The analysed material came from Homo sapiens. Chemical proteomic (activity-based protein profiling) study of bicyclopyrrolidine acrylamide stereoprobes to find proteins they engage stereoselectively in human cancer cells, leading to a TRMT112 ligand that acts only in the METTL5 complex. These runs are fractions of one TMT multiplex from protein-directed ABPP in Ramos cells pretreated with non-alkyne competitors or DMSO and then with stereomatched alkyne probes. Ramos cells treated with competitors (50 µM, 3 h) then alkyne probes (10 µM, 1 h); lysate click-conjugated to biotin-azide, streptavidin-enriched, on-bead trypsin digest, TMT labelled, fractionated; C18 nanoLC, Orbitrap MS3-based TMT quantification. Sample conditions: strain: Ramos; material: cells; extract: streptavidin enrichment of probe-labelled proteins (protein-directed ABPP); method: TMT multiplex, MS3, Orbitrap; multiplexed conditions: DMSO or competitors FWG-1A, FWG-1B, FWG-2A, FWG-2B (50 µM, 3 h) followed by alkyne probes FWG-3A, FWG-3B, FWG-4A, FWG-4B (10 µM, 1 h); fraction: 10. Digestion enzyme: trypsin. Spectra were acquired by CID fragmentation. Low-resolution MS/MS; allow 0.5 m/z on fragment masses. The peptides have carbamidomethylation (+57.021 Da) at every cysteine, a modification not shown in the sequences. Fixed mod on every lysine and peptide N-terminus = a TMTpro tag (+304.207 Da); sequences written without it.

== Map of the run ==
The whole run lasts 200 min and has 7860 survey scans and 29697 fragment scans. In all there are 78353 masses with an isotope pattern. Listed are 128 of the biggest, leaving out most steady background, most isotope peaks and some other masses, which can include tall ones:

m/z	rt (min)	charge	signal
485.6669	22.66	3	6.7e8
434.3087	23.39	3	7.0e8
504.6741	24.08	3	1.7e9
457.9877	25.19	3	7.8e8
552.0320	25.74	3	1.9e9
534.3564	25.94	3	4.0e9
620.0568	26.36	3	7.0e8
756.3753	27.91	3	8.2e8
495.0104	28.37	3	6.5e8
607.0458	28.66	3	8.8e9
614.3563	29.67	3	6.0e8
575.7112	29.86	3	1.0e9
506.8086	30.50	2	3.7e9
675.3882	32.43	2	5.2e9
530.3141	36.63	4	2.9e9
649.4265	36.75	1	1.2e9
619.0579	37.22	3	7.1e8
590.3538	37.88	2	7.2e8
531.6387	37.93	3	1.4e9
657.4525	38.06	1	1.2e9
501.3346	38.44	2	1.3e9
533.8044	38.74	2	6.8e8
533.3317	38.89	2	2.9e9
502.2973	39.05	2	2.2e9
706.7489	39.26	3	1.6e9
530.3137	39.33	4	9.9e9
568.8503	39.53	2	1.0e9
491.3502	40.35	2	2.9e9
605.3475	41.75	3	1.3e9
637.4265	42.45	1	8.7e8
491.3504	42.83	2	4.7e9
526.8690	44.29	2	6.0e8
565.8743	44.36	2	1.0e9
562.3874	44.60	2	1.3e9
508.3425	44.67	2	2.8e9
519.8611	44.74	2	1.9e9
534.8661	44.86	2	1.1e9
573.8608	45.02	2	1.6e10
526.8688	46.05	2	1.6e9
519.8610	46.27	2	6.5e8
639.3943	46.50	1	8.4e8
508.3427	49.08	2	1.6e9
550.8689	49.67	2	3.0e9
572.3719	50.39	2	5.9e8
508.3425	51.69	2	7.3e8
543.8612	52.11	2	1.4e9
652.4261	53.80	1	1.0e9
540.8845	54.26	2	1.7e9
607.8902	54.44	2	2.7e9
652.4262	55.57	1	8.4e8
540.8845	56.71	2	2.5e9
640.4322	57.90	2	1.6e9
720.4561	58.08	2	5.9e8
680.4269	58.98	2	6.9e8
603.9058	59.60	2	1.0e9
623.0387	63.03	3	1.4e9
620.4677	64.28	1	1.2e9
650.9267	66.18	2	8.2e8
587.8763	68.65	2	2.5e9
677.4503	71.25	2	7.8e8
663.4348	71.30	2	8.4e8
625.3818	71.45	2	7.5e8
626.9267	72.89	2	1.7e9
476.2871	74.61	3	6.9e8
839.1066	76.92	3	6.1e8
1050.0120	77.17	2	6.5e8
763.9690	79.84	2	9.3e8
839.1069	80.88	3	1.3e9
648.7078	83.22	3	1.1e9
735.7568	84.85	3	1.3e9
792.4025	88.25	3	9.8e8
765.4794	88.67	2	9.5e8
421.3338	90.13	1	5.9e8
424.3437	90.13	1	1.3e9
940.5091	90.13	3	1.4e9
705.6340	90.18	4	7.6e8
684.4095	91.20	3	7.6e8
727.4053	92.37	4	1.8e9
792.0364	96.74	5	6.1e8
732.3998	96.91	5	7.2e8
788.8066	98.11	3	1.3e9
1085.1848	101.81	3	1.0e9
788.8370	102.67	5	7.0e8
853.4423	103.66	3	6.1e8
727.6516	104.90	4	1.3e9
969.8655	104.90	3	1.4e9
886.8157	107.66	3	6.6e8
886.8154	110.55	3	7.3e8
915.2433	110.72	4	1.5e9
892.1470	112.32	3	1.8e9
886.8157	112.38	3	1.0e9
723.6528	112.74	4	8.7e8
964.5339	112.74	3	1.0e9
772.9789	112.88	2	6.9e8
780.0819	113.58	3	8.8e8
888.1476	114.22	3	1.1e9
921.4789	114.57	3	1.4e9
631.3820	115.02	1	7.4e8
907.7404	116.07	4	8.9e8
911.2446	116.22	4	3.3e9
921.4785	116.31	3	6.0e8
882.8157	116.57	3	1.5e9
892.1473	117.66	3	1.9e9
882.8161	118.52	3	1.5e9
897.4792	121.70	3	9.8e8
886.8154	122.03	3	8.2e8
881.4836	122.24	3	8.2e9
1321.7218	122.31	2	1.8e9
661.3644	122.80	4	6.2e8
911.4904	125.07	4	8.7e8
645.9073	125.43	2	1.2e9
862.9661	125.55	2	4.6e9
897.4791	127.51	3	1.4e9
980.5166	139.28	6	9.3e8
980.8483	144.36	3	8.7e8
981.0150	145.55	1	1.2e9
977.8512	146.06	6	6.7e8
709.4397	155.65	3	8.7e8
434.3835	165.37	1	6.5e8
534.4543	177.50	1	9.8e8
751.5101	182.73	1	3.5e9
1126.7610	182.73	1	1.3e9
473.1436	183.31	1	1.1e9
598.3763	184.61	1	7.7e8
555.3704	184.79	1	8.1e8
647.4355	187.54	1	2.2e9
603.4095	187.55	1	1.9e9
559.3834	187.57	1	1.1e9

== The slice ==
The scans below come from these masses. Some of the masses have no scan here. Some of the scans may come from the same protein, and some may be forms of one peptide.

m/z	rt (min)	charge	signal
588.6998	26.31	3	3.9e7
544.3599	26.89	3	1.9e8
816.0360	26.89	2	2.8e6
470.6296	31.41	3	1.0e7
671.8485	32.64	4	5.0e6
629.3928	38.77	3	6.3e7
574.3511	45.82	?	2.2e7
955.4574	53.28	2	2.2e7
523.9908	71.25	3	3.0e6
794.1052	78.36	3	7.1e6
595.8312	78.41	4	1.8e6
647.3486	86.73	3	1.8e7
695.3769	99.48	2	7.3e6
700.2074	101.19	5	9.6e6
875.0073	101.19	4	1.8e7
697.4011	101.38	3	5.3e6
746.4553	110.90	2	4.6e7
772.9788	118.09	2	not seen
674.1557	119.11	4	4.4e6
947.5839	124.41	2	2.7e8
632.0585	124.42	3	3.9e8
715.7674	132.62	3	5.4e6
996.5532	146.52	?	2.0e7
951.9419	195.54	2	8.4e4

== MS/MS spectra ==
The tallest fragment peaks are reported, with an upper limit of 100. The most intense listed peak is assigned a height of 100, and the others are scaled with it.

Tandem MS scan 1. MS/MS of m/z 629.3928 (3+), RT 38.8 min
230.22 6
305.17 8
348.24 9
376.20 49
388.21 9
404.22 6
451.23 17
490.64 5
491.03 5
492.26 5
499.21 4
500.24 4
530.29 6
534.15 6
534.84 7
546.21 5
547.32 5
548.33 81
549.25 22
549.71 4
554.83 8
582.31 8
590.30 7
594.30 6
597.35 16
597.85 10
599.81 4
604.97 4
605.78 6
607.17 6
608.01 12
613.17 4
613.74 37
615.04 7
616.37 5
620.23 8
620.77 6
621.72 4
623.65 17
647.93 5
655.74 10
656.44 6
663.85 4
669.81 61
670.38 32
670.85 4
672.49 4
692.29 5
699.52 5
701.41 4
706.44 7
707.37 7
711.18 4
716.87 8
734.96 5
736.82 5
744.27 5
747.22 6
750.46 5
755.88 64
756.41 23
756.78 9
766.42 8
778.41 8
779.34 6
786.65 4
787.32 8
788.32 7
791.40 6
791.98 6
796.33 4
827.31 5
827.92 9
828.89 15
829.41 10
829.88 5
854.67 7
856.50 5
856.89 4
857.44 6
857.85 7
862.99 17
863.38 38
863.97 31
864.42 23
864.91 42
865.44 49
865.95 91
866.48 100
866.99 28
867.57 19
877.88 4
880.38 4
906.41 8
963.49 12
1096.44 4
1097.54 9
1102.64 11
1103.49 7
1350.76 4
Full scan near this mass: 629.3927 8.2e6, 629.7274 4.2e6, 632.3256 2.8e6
Annotated peaks: 451.23 = y1 +K | 548.33 = y2 +P | 554.83 = y4^2 +QK | 590.30 = y5^2 +A | 663.85 = y6^2 +F | 755.88 = y8^2 +PS | 376.20 = b1 +A | 778.41 = b5 | 906.41 = b6 +Q | 669.81 = b7^2 +K | 530.29 = y2-18 | 963.49 = y3-17 | 348.24 = a1 | 623.65 = prec-18^3 | 549.25 = y2 iso1
Best match: APSFAQKPK, 0.99
Source protein: Cyclin-G-associated kinase (GAK, O14976)

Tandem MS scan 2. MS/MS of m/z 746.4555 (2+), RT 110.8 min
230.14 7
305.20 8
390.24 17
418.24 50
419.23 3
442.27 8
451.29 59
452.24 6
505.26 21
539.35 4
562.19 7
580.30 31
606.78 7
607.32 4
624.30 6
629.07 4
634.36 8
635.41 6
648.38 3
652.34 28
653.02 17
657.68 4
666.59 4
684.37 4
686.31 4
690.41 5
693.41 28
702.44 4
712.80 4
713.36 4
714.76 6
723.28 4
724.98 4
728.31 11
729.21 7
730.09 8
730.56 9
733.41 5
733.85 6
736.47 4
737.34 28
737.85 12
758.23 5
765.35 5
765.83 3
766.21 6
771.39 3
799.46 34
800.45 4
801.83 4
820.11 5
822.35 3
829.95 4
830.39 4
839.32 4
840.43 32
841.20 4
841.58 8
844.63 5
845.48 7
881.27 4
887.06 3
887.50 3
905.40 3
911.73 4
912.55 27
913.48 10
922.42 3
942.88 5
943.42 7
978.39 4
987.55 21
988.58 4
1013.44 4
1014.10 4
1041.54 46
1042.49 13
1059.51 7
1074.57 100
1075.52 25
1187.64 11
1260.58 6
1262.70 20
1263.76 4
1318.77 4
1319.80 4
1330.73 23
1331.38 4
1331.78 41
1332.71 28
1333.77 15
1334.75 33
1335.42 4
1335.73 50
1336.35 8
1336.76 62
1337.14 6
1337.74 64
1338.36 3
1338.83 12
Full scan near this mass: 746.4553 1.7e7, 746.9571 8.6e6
Annotated peaks: 451.29 = y1 +K | 580.30 = y2 +E | 693.41 = y3 +L | 840.43 = y4 +F | 987.55 = y5 +F | 1074.57 = y6 +S | 418.24 = b1 +I | 505.26 = b2 +S | 652.34 = b3 +F | 799.46 = b4 +F | 912.55 = b5 +L | 1041.54 = b6 +E | 634.36 = b3-18 | 390.24 = a1 | 624.30 = a3 | 771.39 = a4 | 737.34 = prec-18^2 | 419.23 = b1 iso1 | 452.24 = y1 iso1 | 800.45 = b4 iso1 | 913.48 = b5 iso1 | 988.58 = y5 iso1 | 1042.49 = b6 iso1 | 1075.52 = y6 iso1
Best match: ISFFLEK, 0.99
Source protein: Sororin (CDCA5, Q96FF9)

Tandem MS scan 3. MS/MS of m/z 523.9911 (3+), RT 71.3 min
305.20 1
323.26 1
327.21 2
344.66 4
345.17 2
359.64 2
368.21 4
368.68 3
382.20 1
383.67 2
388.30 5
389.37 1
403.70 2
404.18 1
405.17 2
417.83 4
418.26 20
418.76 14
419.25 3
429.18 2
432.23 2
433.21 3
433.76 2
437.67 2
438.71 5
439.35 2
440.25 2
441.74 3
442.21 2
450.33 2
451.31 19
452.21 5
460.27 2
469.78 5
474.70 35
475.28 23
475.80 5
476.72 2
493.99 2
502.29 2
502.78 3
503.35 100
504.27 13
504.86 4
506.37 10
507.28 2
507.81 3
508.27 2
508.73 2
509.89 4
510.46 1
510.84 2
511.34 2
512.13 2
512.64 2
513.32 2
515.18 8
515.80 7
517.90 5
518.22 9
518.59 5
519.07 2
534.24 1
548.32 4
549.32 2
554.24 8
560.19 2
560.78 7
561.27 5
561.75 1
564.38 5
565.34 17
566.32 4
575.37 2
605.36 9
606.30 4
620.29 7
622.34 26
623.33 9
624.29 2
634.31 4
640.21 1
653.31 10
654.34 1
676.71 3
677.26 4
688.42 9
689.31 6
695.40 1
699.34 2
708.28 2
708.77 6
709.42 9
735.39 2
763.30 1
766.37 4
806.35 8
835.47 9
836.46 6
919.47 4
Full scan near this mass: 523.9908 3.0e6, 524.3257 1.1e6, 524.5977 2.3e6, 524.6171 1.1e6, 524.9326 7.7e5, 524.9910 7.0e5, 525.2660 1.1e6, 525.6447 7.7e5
Annotated peaks: 451.31 = y1 +K | 565.34 = y2 +N | 622.34 = y3 +G | 735.39 = y4 +L | 368.21 = y4^2 | 441.74 = y5^2 +F | 575.37 = b3 +AQA | 688.42 = b4 +I | 835.47 = b5 +F | 418.26 = b5^2 | 474.70 = b6^2 +L | 503.35 = b7^2 +G | 548.32 = y2-17 | 605.36 = y3-17 | 518.22 = prec-18^3 | 452.21 = y1 iso1 | 549.32 = y2-17 iso1 | 566.32 = y2 iso1 | 606.30 = y3-17 iso1 | 623.33 = y3 iso1 | 836.46 = b5 iso1
Best match: AQAIFLGNK, 0.99
Source protein: Nucleolus and neural progenitor protein (NEPRO, Q6NW34)

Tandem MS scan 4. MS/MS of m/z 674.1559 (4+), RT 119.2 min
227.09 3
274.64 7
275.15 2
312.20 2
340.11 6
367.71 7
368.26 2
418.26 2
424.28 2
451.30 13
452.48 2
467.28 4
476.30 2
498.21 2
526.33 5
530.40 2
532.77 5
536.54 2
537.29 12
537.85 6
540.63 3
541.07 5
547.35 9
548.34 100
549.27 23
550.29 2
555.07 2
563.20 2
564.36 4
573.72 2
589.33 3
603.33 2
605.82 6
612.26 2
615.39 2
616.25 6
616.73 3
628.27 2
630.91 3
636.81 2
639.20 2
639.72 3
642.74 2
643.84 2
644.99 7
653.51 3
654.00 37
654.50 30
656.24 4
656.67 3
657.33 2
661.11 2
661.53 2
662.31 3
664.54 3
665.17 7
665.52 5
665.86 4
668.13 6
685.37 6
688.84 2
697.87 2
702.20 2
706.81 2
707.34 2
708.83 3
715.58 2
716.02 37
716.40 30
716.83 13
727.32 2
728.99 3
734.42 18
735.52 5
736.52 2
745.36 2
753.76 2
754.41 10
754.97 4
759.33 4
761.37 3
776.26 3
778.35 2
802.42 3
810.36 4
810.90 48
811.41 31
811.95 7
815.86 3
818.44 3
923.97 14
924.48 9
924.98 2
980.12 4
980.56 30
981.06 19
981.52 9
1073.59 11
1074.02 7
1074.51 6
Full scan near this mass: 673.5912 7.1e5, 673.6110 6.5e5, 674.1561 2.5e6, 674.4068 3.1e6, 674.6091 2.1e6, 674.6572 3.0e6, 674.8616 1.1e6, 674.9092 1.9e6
Annotated peaks: 451.30 = y1 +K | 548.34 = y2 +P | 734.42 = y3 +W | 1073.59 = y6 +PEI | 537.29 = y6^2 | 654.50 = b7^2 | 754.41 = b9^2 +SI | 810.90 = b10^2 +L | 923.97 = b12^2 +PE | 980.56 = b13^2 +I | 716.40 = y3-18 | 452.48 = y1 iso1 | 735.52 = y3 iso1
Best match: KSGSELPSILPEIWPK, 0.99
Source protein: Sororin (CDCA5, Q96FF9)

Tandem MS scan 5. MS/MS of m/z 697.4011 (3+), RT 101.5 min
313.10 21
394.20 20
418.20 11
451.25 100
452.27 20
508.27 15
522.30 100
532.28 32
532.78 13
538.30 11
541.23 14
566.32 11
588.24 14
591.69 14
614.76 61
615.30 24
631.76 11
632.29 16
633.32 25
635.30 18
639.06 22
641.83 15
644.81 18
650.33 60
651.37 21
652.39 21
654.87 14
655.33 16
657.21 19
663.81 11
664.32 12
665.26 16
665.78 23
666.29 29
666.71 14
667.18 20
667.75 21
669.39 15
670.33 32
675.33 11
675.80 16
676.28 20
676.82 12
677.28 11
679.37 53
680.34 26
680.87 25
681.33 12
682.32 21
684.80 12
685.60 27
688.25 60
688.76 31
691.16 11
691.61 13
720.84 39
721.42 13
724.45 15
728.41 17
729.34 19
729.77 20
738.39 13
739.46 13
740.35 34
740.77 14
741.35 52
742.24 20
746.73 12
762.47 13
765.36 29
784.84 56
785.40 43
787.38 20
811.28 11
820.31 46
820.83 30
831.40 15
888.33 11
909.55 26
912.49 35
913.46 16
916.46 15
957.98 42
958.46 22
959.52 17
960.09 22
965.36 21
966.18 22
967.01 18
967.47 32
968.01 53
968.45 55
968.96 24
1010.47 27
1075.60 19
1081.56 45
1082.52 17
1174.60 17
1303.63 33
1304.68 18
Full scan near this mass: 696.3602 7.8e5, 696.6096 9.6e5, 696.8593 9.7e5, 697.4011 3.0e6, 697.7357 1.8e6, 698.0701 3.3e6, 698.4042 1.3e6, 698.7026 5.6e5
Annotated peaks: 451.25 = y1 +K | 522.30 = y2 +A | 650.33 = y3 +Q | 787.38 = y4 +H | 916.46 = y5 +E | 508.27 = y6^2 +V | 663.81 = y8^2 +FY | 765.36 = b4 | 912.49 = b5 +F | 1075.60 = b6 +Y | 538.30 = b6^2 | 1174.60 = b7 +V | 1303.63 = b8 +E | 720.84 = b9^2 +H | 784.84 = b10^2 +Q | 820.31 = b11^2 +A | 633.32 = y3-17 | 652.39 = b3 or b8^2 | 691.61 = prec-18^3 | 452.27 = y1 iso1 | 651.37 = y3 iso1 | 913.46 = b5 iso1 | 1304.68 = b8 iso1
Best match: AYILFYVEHQAK, 0.99
Source protein: Ubiquitin carboxyl-terminal hydrolase 3 (USP3, Q9Y6I4)

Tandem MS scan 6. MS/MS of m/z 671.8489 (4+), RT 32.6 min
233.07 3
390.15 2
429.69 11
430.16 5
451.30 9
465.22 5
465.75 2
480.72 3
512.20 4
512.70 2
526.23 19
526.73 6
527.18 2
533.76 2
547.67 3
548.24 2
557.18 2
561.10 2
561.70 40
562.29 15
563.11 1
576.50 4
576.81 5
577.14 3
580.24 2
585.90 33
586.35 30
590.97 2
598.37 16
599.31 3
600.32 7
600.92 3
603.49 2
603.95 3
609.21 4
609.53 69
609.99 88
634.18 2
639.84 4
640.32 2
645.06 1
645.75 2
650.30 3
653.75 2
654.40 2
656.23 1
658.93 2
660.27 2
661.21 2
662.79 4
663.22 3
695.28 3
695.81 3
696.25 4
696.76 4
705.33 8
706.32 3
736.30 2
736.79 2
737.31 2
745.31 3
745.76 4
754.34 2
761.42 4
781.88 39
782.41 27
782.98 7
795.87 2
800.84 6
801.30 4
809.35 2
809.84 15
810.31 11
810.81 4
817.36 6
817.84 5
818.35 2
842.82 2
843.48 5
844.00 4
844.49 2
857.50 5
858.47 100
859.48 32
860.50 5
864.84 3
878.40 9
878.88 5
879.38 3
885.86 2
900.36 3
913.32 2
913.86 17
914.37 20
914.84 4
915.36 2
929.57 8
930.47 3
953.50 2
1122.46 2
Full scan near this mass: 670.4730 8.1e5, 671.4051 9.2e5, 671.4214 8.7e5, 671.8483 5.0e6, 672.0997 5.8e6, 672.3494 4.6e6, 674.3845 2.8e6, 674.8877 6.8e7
Annotated peaks: 451.30 = y1 +K | 598.37 = y2 +F | 761.42 = y3 +Y | 858.47 = y4 +P | 429.69 = y4^2 | 929.57 = y5 +A | 781.88 = y11^2 | 754.34 = b5 | 914.37 = b6 +C | 526.23 = b7^2 +H | 561.70 = b8^2 +A | 645.75 = b10^2 +PA | 695.28 = b11^2 +V | 809.84 = b13^2 +TQ | 878.40 = b14^2 +H | 585.90 = b14^3 | 913.86 = b15^2 +A | 609.99 = b15^3 or b9^2 | 599.31 = y2 iso1 | 859.48 = y4 iso1 | 930.47 = y5 iso1
Best match: STSSSCHAPAVTQHAPYFK, 0.99
Source protein: Thioredoxin-dependent peroxide reductase, mitochondrial (PRDX3, P30048)

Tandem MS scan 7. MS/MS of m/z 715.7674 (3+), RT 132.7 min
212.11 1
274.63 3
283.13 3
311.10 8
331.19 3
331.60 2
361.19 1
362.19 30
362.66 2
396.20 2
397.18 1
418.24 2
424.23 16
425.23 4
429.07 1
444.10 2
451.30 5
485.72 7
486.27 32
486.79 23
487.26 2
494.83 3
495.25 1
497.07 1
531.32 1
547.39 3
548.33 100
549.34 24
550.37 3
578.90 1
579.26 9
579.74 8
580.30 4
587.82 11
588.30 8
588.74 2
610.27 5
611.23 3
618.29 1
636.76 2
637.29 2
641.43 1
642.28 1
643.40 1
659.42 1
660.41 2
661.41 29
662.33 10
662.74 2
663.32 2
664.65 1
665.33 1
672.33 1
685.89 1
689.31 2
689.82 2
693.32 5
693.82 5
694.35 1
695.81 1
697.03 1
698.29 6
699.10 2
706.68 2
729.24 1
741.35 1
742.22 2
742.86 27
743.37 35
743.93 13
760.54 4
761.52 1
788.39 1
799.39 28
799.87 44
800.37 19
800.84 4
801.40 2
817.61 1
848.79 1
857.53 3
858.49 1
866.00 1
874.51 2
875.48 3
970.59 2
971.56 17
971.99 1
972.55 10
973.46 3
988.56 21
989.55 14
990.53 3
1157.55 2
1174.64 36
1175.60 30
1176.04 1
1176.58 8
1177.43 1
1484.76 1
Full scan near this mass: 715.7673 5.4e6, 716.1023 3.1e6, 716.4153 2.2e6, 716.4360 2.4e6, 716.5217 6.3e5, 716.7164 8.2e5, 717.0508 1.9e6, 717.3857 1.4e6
Annotated peaks: 451.30 = y1 +K | 548.33 = y2 +P | 274.63 = y2^2 | 661.41 = y3 +L | 331.19 = y3^2 | 760.54 = y4 +V | 971.56 = y7 +PGG | 486.27 = y7^2 | 579.74 = y8^2 +W | 418.24 = b1 +L | 875.48 = b5 | 988.56 = b6 +I | 1174.64 = b7 +W | 587.82 = b7^2 | 693.82 = b10^2 +PGG | 743.37 = b11^2 +V | 799.87 = b12^2 +L | 970.59 = b6-18 | 549.34 = y2 iso1 | 662.33 = y3 iso1 | 761.52 = y4 iso1 | 989.55 = b6 iso1 | 1175.60 = b7 iso1
Best match: LLQESIWPGGVLPK, 0.99
Source protein: Sorting nexin-19 (SNX19, Q92543)

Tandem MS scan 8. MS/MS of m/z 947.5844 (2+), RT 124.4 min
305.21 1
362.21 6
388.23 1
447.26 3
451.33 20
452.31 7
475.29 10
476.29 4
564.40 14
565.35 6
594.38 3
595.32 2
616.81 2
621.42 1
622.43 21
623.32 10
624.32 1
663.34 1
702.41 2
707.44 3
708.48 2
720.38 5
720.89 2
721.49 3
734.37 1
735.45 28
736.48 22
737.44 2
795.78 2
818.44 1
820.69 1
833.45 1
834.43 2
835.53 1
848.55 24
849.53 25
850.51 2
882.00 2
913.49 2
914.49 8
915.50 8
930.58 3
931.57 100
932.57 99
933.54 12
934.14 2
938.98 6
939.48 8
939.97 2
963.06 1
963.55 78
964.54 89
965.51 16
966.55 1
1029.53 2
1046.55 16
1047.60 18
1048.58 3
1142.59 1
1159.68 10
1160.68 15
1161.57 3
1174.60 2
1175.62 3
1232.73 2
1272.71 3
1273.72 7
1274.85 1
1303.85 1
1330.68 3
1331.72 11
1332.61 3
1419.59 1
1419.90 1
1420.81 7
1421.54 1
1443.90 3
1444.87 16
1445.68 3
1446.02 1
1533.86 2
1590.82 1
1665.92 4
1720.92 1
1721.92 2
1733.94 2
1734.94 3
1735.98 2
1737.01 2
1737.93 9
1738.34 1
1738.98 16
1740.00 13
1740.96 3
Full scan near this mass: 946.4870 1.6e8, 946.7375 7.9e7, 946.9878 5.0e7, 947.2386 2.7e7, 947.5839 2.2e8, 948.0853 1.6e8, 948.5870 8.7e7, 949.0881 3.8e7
Annotated peaks: 451.33 = y1 +K | 564.40 = y2 +I | 720.38 = y4 +GV | 931.57 = y6 +PN | 1046.55 = y7 +D | 1159.68 = y8 +I | 1272.71 = y9 +I | 362.21 = b1 +G | 475.29 = b2 +L | 622.43 = b3 +F | 735.45 = b4 +I | 848.55 = b5 +I | 963.55 = b6 +D | 1330.68 = b10 | 1443.90 = b11 +I | 702.41 = y4-18 | 913.49 = y6-18 | 914.49 = y6-17 | 447.26 = a2 | 594.38 = a3 | 707.44 = a4 | 452.31 = y1 iso1 | 476.29 = b2 iso1 | 565.35 = y2 iso1 | 623.32 = b3 iso1
Best match: GLFIIDPNGVIK, 0.99
Source protein: Thioredoxin-dependent peroxide reductase, mitochondrial (PRDX3, P30048)

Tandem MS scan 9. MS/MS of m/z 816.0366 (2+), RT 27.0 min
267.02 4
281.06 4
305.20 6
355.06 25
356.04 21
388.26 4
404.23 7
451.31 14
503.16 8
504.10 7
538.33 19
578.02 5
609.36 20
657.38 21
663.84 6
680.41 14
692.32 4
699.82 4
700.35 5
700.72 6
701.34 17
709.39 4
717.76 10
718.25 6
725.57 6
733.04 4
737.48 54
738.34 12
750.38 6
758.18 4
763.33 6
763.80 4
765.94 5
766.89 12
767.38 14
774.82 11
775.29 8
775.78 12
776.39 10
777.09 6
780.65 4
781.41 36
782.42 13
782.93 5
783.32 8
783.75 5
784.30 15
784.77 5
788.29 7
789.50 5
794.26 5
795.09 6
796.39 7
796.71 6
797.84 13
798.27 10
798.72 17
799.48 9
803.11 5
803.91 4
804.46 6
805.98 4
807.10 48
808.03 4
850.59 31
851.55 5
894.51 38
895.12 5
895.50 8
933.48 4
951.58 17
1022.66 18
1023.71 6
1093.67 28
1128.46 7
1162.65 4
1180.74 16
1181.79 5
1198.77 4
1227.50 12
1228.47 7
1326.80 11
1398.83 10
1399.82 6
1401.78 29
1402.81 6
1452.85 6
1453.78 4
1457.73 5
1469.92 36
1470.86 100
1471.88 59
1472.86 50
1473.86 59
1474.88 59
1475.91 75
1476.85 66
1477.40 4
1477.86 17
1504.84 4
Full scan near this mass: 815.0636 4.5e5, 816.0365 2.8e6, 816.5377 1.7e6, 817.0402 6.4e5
Annotated peaks: 451.31 = y1 +K | 538.33 = y2 +S | 609.36 = y3 +A | 680.41 = y4 +A | 781.41 = y5 +T | 894.51 = y6 +I | 737.48 = b1 +K | 850.59 = b2 +I | 951.58 = b3 +T | 1022.66 = b4 +A | 1093.67 = b5 +A | 1180.74 = b6 +S | 763.33 = y5-18 | 1162.65 = b6-18 | 807.10 = prec-18^2 | 738.34 = b1 iso1 | 782.42 = y5 iso1 | 851.55 = b2 iso1 | 1023.71 = b4 iso1 | 1181.79 = b6 iso1
Best match: KITAASK, 0.99
Source protein: Large ribosomal subunit protein eL14 (RPL14, P50914) (or a close relative)

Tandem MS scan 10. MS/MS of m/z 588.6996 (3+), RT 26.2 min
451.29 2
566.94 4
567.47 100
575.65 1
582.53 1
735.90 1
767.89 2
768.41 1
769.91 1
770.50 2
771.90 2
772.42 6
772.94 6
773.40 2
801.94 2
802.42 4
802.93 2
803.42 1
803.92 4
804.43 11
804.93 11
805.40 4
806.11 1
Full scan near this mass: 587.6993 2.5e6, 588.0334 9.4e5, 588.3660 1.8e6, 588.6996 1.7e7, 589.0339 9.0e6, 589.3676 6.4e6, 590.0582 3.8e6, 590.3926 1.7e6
Annotated peaks: -
Best match: ASM(+15.99)ASLKK, 0.90
Source protein: La-related protein 7 (LARP7, Q4G0J3)

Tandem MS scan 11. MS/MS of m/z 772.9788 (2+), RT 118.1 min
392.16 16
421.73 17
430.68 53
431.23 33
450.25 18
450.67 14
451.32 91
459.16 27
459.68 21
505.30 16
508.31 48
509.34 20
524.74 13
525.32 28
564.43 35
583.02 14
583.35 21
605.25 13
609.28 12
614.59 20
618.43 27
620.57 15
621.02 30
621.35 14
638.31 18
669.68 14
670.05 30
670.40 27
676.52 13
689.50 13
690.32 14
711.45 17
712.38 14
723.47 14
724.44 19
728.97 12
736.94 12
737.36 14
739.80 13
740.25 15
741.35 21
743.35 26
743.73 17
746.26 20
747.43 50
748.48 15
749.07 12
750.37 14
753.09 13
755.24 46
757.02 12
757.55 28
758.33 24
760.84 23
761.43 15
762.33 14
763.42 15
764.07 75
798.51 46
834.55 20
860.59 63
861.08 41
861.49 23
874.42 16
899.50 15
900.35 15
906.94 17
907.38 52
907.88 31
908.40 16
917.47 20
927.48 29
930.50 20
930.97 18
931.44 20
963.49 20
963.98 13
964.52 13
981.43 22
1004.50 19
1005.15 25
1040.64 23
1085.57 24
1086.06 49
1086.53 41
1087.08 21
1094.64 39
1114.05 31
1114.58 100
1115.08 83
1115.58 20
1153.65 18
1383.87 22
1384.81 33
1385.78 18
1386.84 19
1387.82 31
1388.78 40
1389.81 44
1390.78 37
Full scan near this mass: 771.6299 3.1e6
Annotated peaks: 451.32 = y1 +K | 564.43 = y2 +L | 711.45 = y3 +F | 798.51 = y4 +S | 927.48 = y5 +E | 1040.64 = y6 +L | 1153.65 = y7 +L | 392.16 = b1 +S | 505.30 = b2 +L | 618.43 = b3 +L | 747.43 = b4 +E | 834.55 = b5 +S | 1094.64 = b7 +FL | 764.07 = prec-18^2 | 748.48 = b4 iso1
Best match: SLLESFLK, 0.99
Source protein: Sorting nexin-19 (SNX19, Q92543)

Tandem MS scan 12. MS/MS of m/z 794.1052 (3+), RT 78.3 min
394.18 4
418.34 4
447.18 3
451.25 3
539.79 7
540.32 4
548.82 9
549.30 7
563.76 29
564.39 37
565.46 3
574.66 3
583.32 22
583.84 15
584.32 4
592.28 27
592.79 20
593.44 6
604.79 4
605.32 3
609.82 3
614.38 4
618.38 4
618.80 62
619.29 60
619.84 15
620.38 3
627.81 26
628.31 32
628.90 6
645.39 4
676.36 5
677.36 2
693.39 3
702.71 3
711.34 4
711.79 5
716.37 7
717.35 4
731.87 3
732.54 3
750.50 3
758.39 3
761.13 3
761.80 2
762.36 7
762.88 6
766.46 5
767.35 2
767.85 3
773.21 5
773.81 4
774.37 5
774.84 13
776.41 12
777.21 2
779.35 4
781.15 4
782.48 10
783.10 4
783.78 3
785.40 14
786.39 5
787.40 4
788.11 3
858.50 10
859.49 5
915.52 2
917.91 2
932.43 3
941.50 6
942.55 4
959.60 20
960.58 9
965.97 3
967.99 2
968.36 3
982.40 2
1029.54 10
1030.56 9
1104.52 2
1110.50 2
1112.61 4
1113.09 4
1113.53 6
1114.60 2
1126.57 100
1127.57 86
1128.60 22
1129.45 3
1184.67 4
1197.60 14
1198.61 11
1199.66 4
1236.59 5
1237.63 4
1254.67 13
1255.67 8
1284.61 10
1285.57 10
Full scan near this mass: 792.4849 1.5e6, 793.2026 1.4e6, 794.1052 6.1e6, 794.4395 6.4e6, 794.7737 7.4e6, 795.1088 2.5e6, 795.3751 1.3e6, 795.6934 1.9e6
Annotated peaks: 447.18 = y4 | 785.40 = y8 | 932.43 = y9 +F | 1029.54 = y10 +P | 1126.57 = y11 +P | 563.76 = y11^2 | 1197.60 = y12 +A | 1284.61 = y13 +S | 711.34 = y14^2 +H | 418.34 = b1 +I | 645.39 = b3 +NL | 858.50 = b6 +AAA | 959.60 = b7 +T | 548.82 = b8^2 +H | 592.28 = b9^2 +S | 1254.67 = b10 +A | 628.31 = b10^2 | 676.36 = b11^2 +P | 941.50 = b7-18 | 618.80 = b10-18^2 | 786.39 = y8 iso1 | 859.49 = b6 iso1 | 960.58 = b7 iso1 | 1127.57 = y11 iso1 | 1198.61 = y12 iso1 | 1255.67 = b10 iso1 | 1285.57 = y13 iso1
Best match: INLAAATHSAPPFPAAVGSQR, 0.99
Source protein: PH and SEC7 domain-containing protein 4 (PSD4, Q8NDX1)

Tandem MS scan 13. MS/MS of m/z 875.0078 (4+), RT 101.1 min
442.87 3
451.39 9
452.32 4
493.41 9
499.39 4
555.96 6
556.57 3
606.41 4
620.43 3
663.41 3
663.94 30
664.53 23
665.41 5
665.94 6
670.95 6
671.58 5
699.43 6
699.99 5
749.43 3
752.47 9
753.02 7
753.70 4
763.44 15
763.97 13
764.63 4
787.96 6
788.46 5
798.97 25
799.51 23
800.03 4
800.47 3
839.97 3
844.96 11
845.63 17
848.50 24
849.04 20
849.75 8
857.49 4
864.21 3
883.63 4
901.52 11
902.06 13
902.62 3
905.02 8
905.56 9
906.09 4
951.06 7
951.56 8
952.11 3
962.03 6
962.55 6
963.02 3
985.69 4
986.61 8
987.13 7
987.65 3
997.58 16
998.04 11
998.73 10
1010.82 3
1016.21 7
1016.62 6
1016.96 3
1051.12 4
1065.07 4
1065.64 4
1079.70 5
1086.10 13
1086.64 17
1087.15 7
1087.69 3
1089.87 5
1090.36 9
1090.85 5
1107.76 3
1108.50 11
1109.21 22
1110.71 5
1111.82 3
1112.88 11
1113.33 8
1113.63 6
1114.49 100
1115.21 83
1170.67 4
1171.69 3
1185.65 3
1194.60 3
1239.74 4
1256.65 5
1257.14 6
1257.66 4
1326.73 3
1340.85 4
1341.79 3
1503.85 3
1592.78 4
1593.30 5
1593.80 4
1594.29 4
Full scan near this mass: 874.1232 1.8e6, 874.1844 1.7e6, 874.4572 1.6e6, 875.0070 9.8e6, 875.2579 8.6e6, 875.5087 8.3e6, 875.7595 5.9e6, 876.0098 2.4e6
Annotated peaks: 451.39 = y1 +K | 883.63 = y2 +K | 1110.71 = y4 +IN | 1239.74 = y5 +E | 1340.85 = y6 +T | 1503.85 = y7 +Y | 752.47 = y7^2 | 844.96 = y9^2 +NA | 901.52 = y10^2 +I | 951.56 = y11^2 +V | 986.61 = y12^2 +A | 1086.10 = y14^2 +AQ | 985.69 = b3 +FKT | 493.41 = b3^2 | 1326.73 = b6 +PED | 663.94 = b6^2 | 763.44 = b8^2 +AQ | 798.97 = b9^2 +A | 848.50 = b10^2 +V | 905.02 = b11^2 +I | 997.58 = y3 or b13^2 | 1111.82 = y4 iso1 | 1341.79 = y6 iso1
Best match: FKTPEDAQAVINAYTEINKK, 0.99
Source protein: La-related protein 7 (LARP7, Q4G0J3)

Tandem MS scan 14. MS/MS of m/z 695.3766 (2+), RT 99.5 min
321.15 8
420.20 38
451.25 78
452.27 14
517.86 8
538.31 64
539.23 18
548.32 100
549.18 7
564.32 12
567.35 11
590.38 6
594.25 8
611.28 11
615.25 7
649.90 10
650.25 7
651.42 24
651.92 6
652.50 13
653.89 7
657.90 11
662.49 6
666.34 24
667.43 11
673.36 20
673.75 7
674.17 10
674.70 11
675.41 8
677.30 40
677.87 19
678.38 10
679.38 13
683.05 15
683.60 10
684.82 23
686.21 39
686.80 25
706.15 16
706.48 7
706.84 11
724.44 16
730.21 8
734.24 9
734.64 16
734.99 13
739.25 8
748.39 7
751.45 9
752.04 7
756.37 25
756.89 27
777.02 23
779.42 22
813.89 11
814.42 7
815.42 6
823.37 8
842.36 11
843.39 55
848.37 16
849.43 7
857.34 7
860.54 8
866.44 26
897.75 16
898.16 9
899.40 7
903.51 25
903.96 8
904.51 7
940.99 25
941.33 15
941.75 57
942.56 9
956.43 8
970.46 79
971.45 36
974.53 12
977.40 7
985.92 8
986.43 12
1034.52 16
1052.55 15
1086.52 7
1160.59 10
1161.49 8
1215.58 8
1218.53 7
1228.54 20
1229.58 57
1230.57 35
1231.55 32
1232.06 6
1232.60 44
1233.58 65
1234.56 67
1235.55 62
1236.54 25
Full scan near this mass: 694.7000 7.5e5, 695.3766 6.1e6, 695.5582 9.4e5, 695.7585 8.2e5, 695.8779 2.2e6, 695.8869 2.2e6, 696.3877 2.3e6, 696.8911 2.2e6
Annotated peaks: 611.28 = y4 | 724.44 = y5 +L | 823.37 = y6 +V | 970.46 = y7 +F | 420.20 = b1 +D | 567.35 = b2 +F | 666.34 = b3 +V | 779.42 = b4 +L | 866.44 = b5 +S | 1052.55 = b6 +W | 1215.58 = b7 +Y | 321.15 = y2-17 | 594.25 = y4-17 | 706.48 = y5-18 | 848.37 = b5-18 | 1034.52 = b6-18 | 686.21 = prec-18^2 | 667.43 = b3 iso1 | 849.43 = b5-18 iso1 | 971.45 = y7 iso1
Best match: DFVLSWYR, 0.99
Source protein: Sorting nexin-19 (SNX19, Q92543)

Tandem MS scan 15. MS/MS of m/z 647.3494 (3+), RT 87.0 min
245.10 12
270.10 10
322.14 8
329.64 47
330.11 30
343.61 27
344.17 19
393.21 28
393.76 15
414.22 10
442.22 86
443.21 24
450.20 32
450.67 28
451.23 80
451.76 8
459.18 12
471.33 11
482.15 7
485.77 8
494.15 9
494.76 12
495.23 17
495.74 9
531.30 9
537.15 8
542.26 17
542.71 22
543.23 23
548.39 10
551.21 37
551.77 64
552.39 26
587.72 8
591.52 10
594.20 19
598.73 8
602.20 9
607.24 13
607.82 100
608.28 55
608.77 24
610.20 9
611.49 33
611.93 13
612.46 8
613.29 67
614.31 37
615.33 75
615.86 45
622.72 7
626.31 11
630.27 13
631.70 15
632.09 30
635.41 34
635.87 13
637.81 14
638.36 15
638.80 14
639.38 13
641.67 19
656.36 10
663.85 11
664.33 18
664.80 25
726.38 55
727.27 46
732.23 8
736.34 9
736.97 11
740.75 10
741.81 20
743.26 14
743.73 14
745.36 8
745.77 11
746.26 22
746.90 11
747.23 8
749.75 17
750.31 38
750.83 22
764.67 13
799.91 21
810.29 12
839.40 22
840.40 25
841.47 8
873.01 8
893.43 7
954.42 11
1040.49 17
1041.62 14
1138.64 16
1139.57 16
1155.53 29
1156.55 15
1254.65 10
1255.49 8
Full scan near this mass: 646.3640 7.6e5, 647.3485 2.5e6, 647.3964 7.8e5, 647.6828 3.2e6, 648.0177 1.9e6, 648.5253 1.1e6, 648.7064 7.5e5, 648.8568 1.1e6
Annotated peaks: 322.14 = y2 +FR | 450.20 = y3 +Q | 613.29 = y4 +Y | 726.38 = y5 +L | 839.40 = y6 +L | 1040.49 = y8 +SN | 1155.53 = y9 +D | 1254.65 = y10 +V | 750.31 = y12^2 +PF | 442.22 = b1 +H | 270.10 = b2^2 +P | 393.21 = b4^2 +FV | 451.23 = b5^2 +D | 494.76 = b6^2 +S | 551.77 = b7^2 +N | 607.82 = b8^2 +L | 664.80 = b9^2 +L | 745.77 = b10^2 +Y | 736.97 = b10-18^2 | 414.22 = a1 | 443.21 = b1 iso1 | 1041.62 = y8 iso1 | 1156.55 = y9 iso1 | 1255.49 = y10 iso1
Best match: HPFVDSNLLYQFR, 0.99
Source protein: DEP domain-containing mTOR-interacting protein (DEPTOR, Q8TB45)

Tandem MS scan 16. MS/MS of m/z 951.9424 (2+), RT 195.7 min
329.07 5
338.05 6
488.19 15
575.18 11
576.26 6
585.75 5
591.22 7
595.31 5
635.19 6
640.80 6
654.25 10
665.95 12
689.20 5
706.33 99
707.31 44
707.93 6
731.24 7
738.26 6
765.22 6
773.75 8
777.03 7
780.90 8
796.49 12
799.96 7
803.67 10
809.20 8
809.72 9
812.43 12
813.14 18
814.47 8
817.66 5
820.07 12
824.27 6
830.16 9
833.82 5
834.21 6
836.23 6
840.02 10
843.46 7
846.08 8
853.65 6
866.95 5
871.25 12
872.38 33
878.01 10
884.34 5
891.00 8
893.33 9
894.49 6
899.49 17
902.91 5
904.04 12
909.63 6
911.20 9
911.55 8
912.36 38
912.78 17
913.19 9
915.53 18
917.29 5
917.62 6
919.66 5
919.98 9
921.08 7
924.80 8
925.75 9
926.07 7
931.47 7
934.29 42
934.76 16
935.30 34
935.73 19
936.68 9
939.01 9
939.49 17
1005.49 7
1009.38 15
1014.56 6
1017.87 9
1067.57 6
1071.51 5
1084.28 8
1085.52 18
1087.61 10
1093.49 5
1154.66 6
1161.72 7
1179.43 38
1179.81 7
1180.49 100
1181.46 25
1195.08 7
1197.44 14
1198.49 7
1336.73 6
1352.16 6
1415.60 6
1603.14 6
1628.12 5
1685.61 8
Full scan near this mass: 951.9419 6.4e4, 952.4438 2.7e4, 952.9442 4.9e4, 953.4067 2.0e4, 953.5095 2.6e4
Annotated peaks: -
Best match: no reliable match

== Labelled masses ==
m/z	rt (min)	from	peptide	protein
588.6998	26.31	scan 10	ASM(+15.99)ASLKK	LARP7
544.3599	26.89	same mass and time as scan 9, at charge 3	KITAASK	RPL14 (or a close relative)
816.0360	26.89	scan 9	KITAASK	RPL14 (or a close relative)
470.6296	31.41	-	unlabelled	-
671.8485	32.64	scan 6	STSSSCHAPAVTQHAPYFK	PRDX3
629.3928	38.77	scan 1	APSFAQKPK	GAK
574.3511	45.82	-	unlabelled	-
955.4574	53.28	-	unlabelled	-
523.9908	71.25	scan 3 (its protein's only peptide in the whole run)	AQAIFLGNK	NEPRO (rests on one peptide)
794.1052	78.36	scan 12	INLAAATHSAPPFPAAVGSQR	PSD4
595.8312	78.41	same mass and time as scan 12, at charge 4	INLAAATHSAPPFPAAVGSQR	PSD4
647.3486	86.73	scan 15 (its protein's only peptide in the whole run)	HPFVDSNLLYQFR	DEPTOR (rests on one peptide)
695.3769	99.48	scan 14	DFVLSWYR	SNX19
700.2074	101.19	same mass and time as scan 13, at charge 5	FKTPEDAQAVINAYTEINKK	LARP7
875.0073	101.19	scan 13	FKTPEDAQAVINAYTEINKK	LARP7
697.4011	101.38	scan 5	AYILFYVEHQAK	USP3
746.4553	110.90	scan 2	ISFFLEK	CDCA5
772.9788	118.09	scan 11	SLLESFLK	SNX19
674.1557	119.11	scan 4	KSGSELPSILPEIWPK	CDCA5
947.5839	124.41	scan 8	GLFIIDPNGVIK	PRDX3
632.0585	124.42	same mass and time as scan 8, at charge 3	GLFIIDPNGVIK	PRDX3
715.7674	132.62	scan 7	LLQESIWPGGVLPK	SNX19
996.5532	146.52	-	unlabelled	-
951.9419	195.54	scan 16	unlabelled	-

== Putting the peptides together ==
- Scans 2 and 4: 2 peptides of Sororin (CDCA5, Q96FF9). These scans cover residues 32-47 and 82-88 of its 252 residues.
- Scans 6 and 8: 2 peptides of Thioredoxin-dependent peroxide reductase, mitochondrial (PRDX3, P30048). These scans cover residues 55-73 and 185-196 of its 256 residues.
- Scans 7, 11 and 14: 3 peptides of Sorting nexin-19 (SNX19, Q92543). These scans cover residues 112-119, 631-638 and 879-892 of its 992 residues.
- Scans 10 and 13: 2 peptides of La-related protein 7 (LARP7, Q4G0J3). These scans cover residues 397-404 and 497-516 of its 582 residues.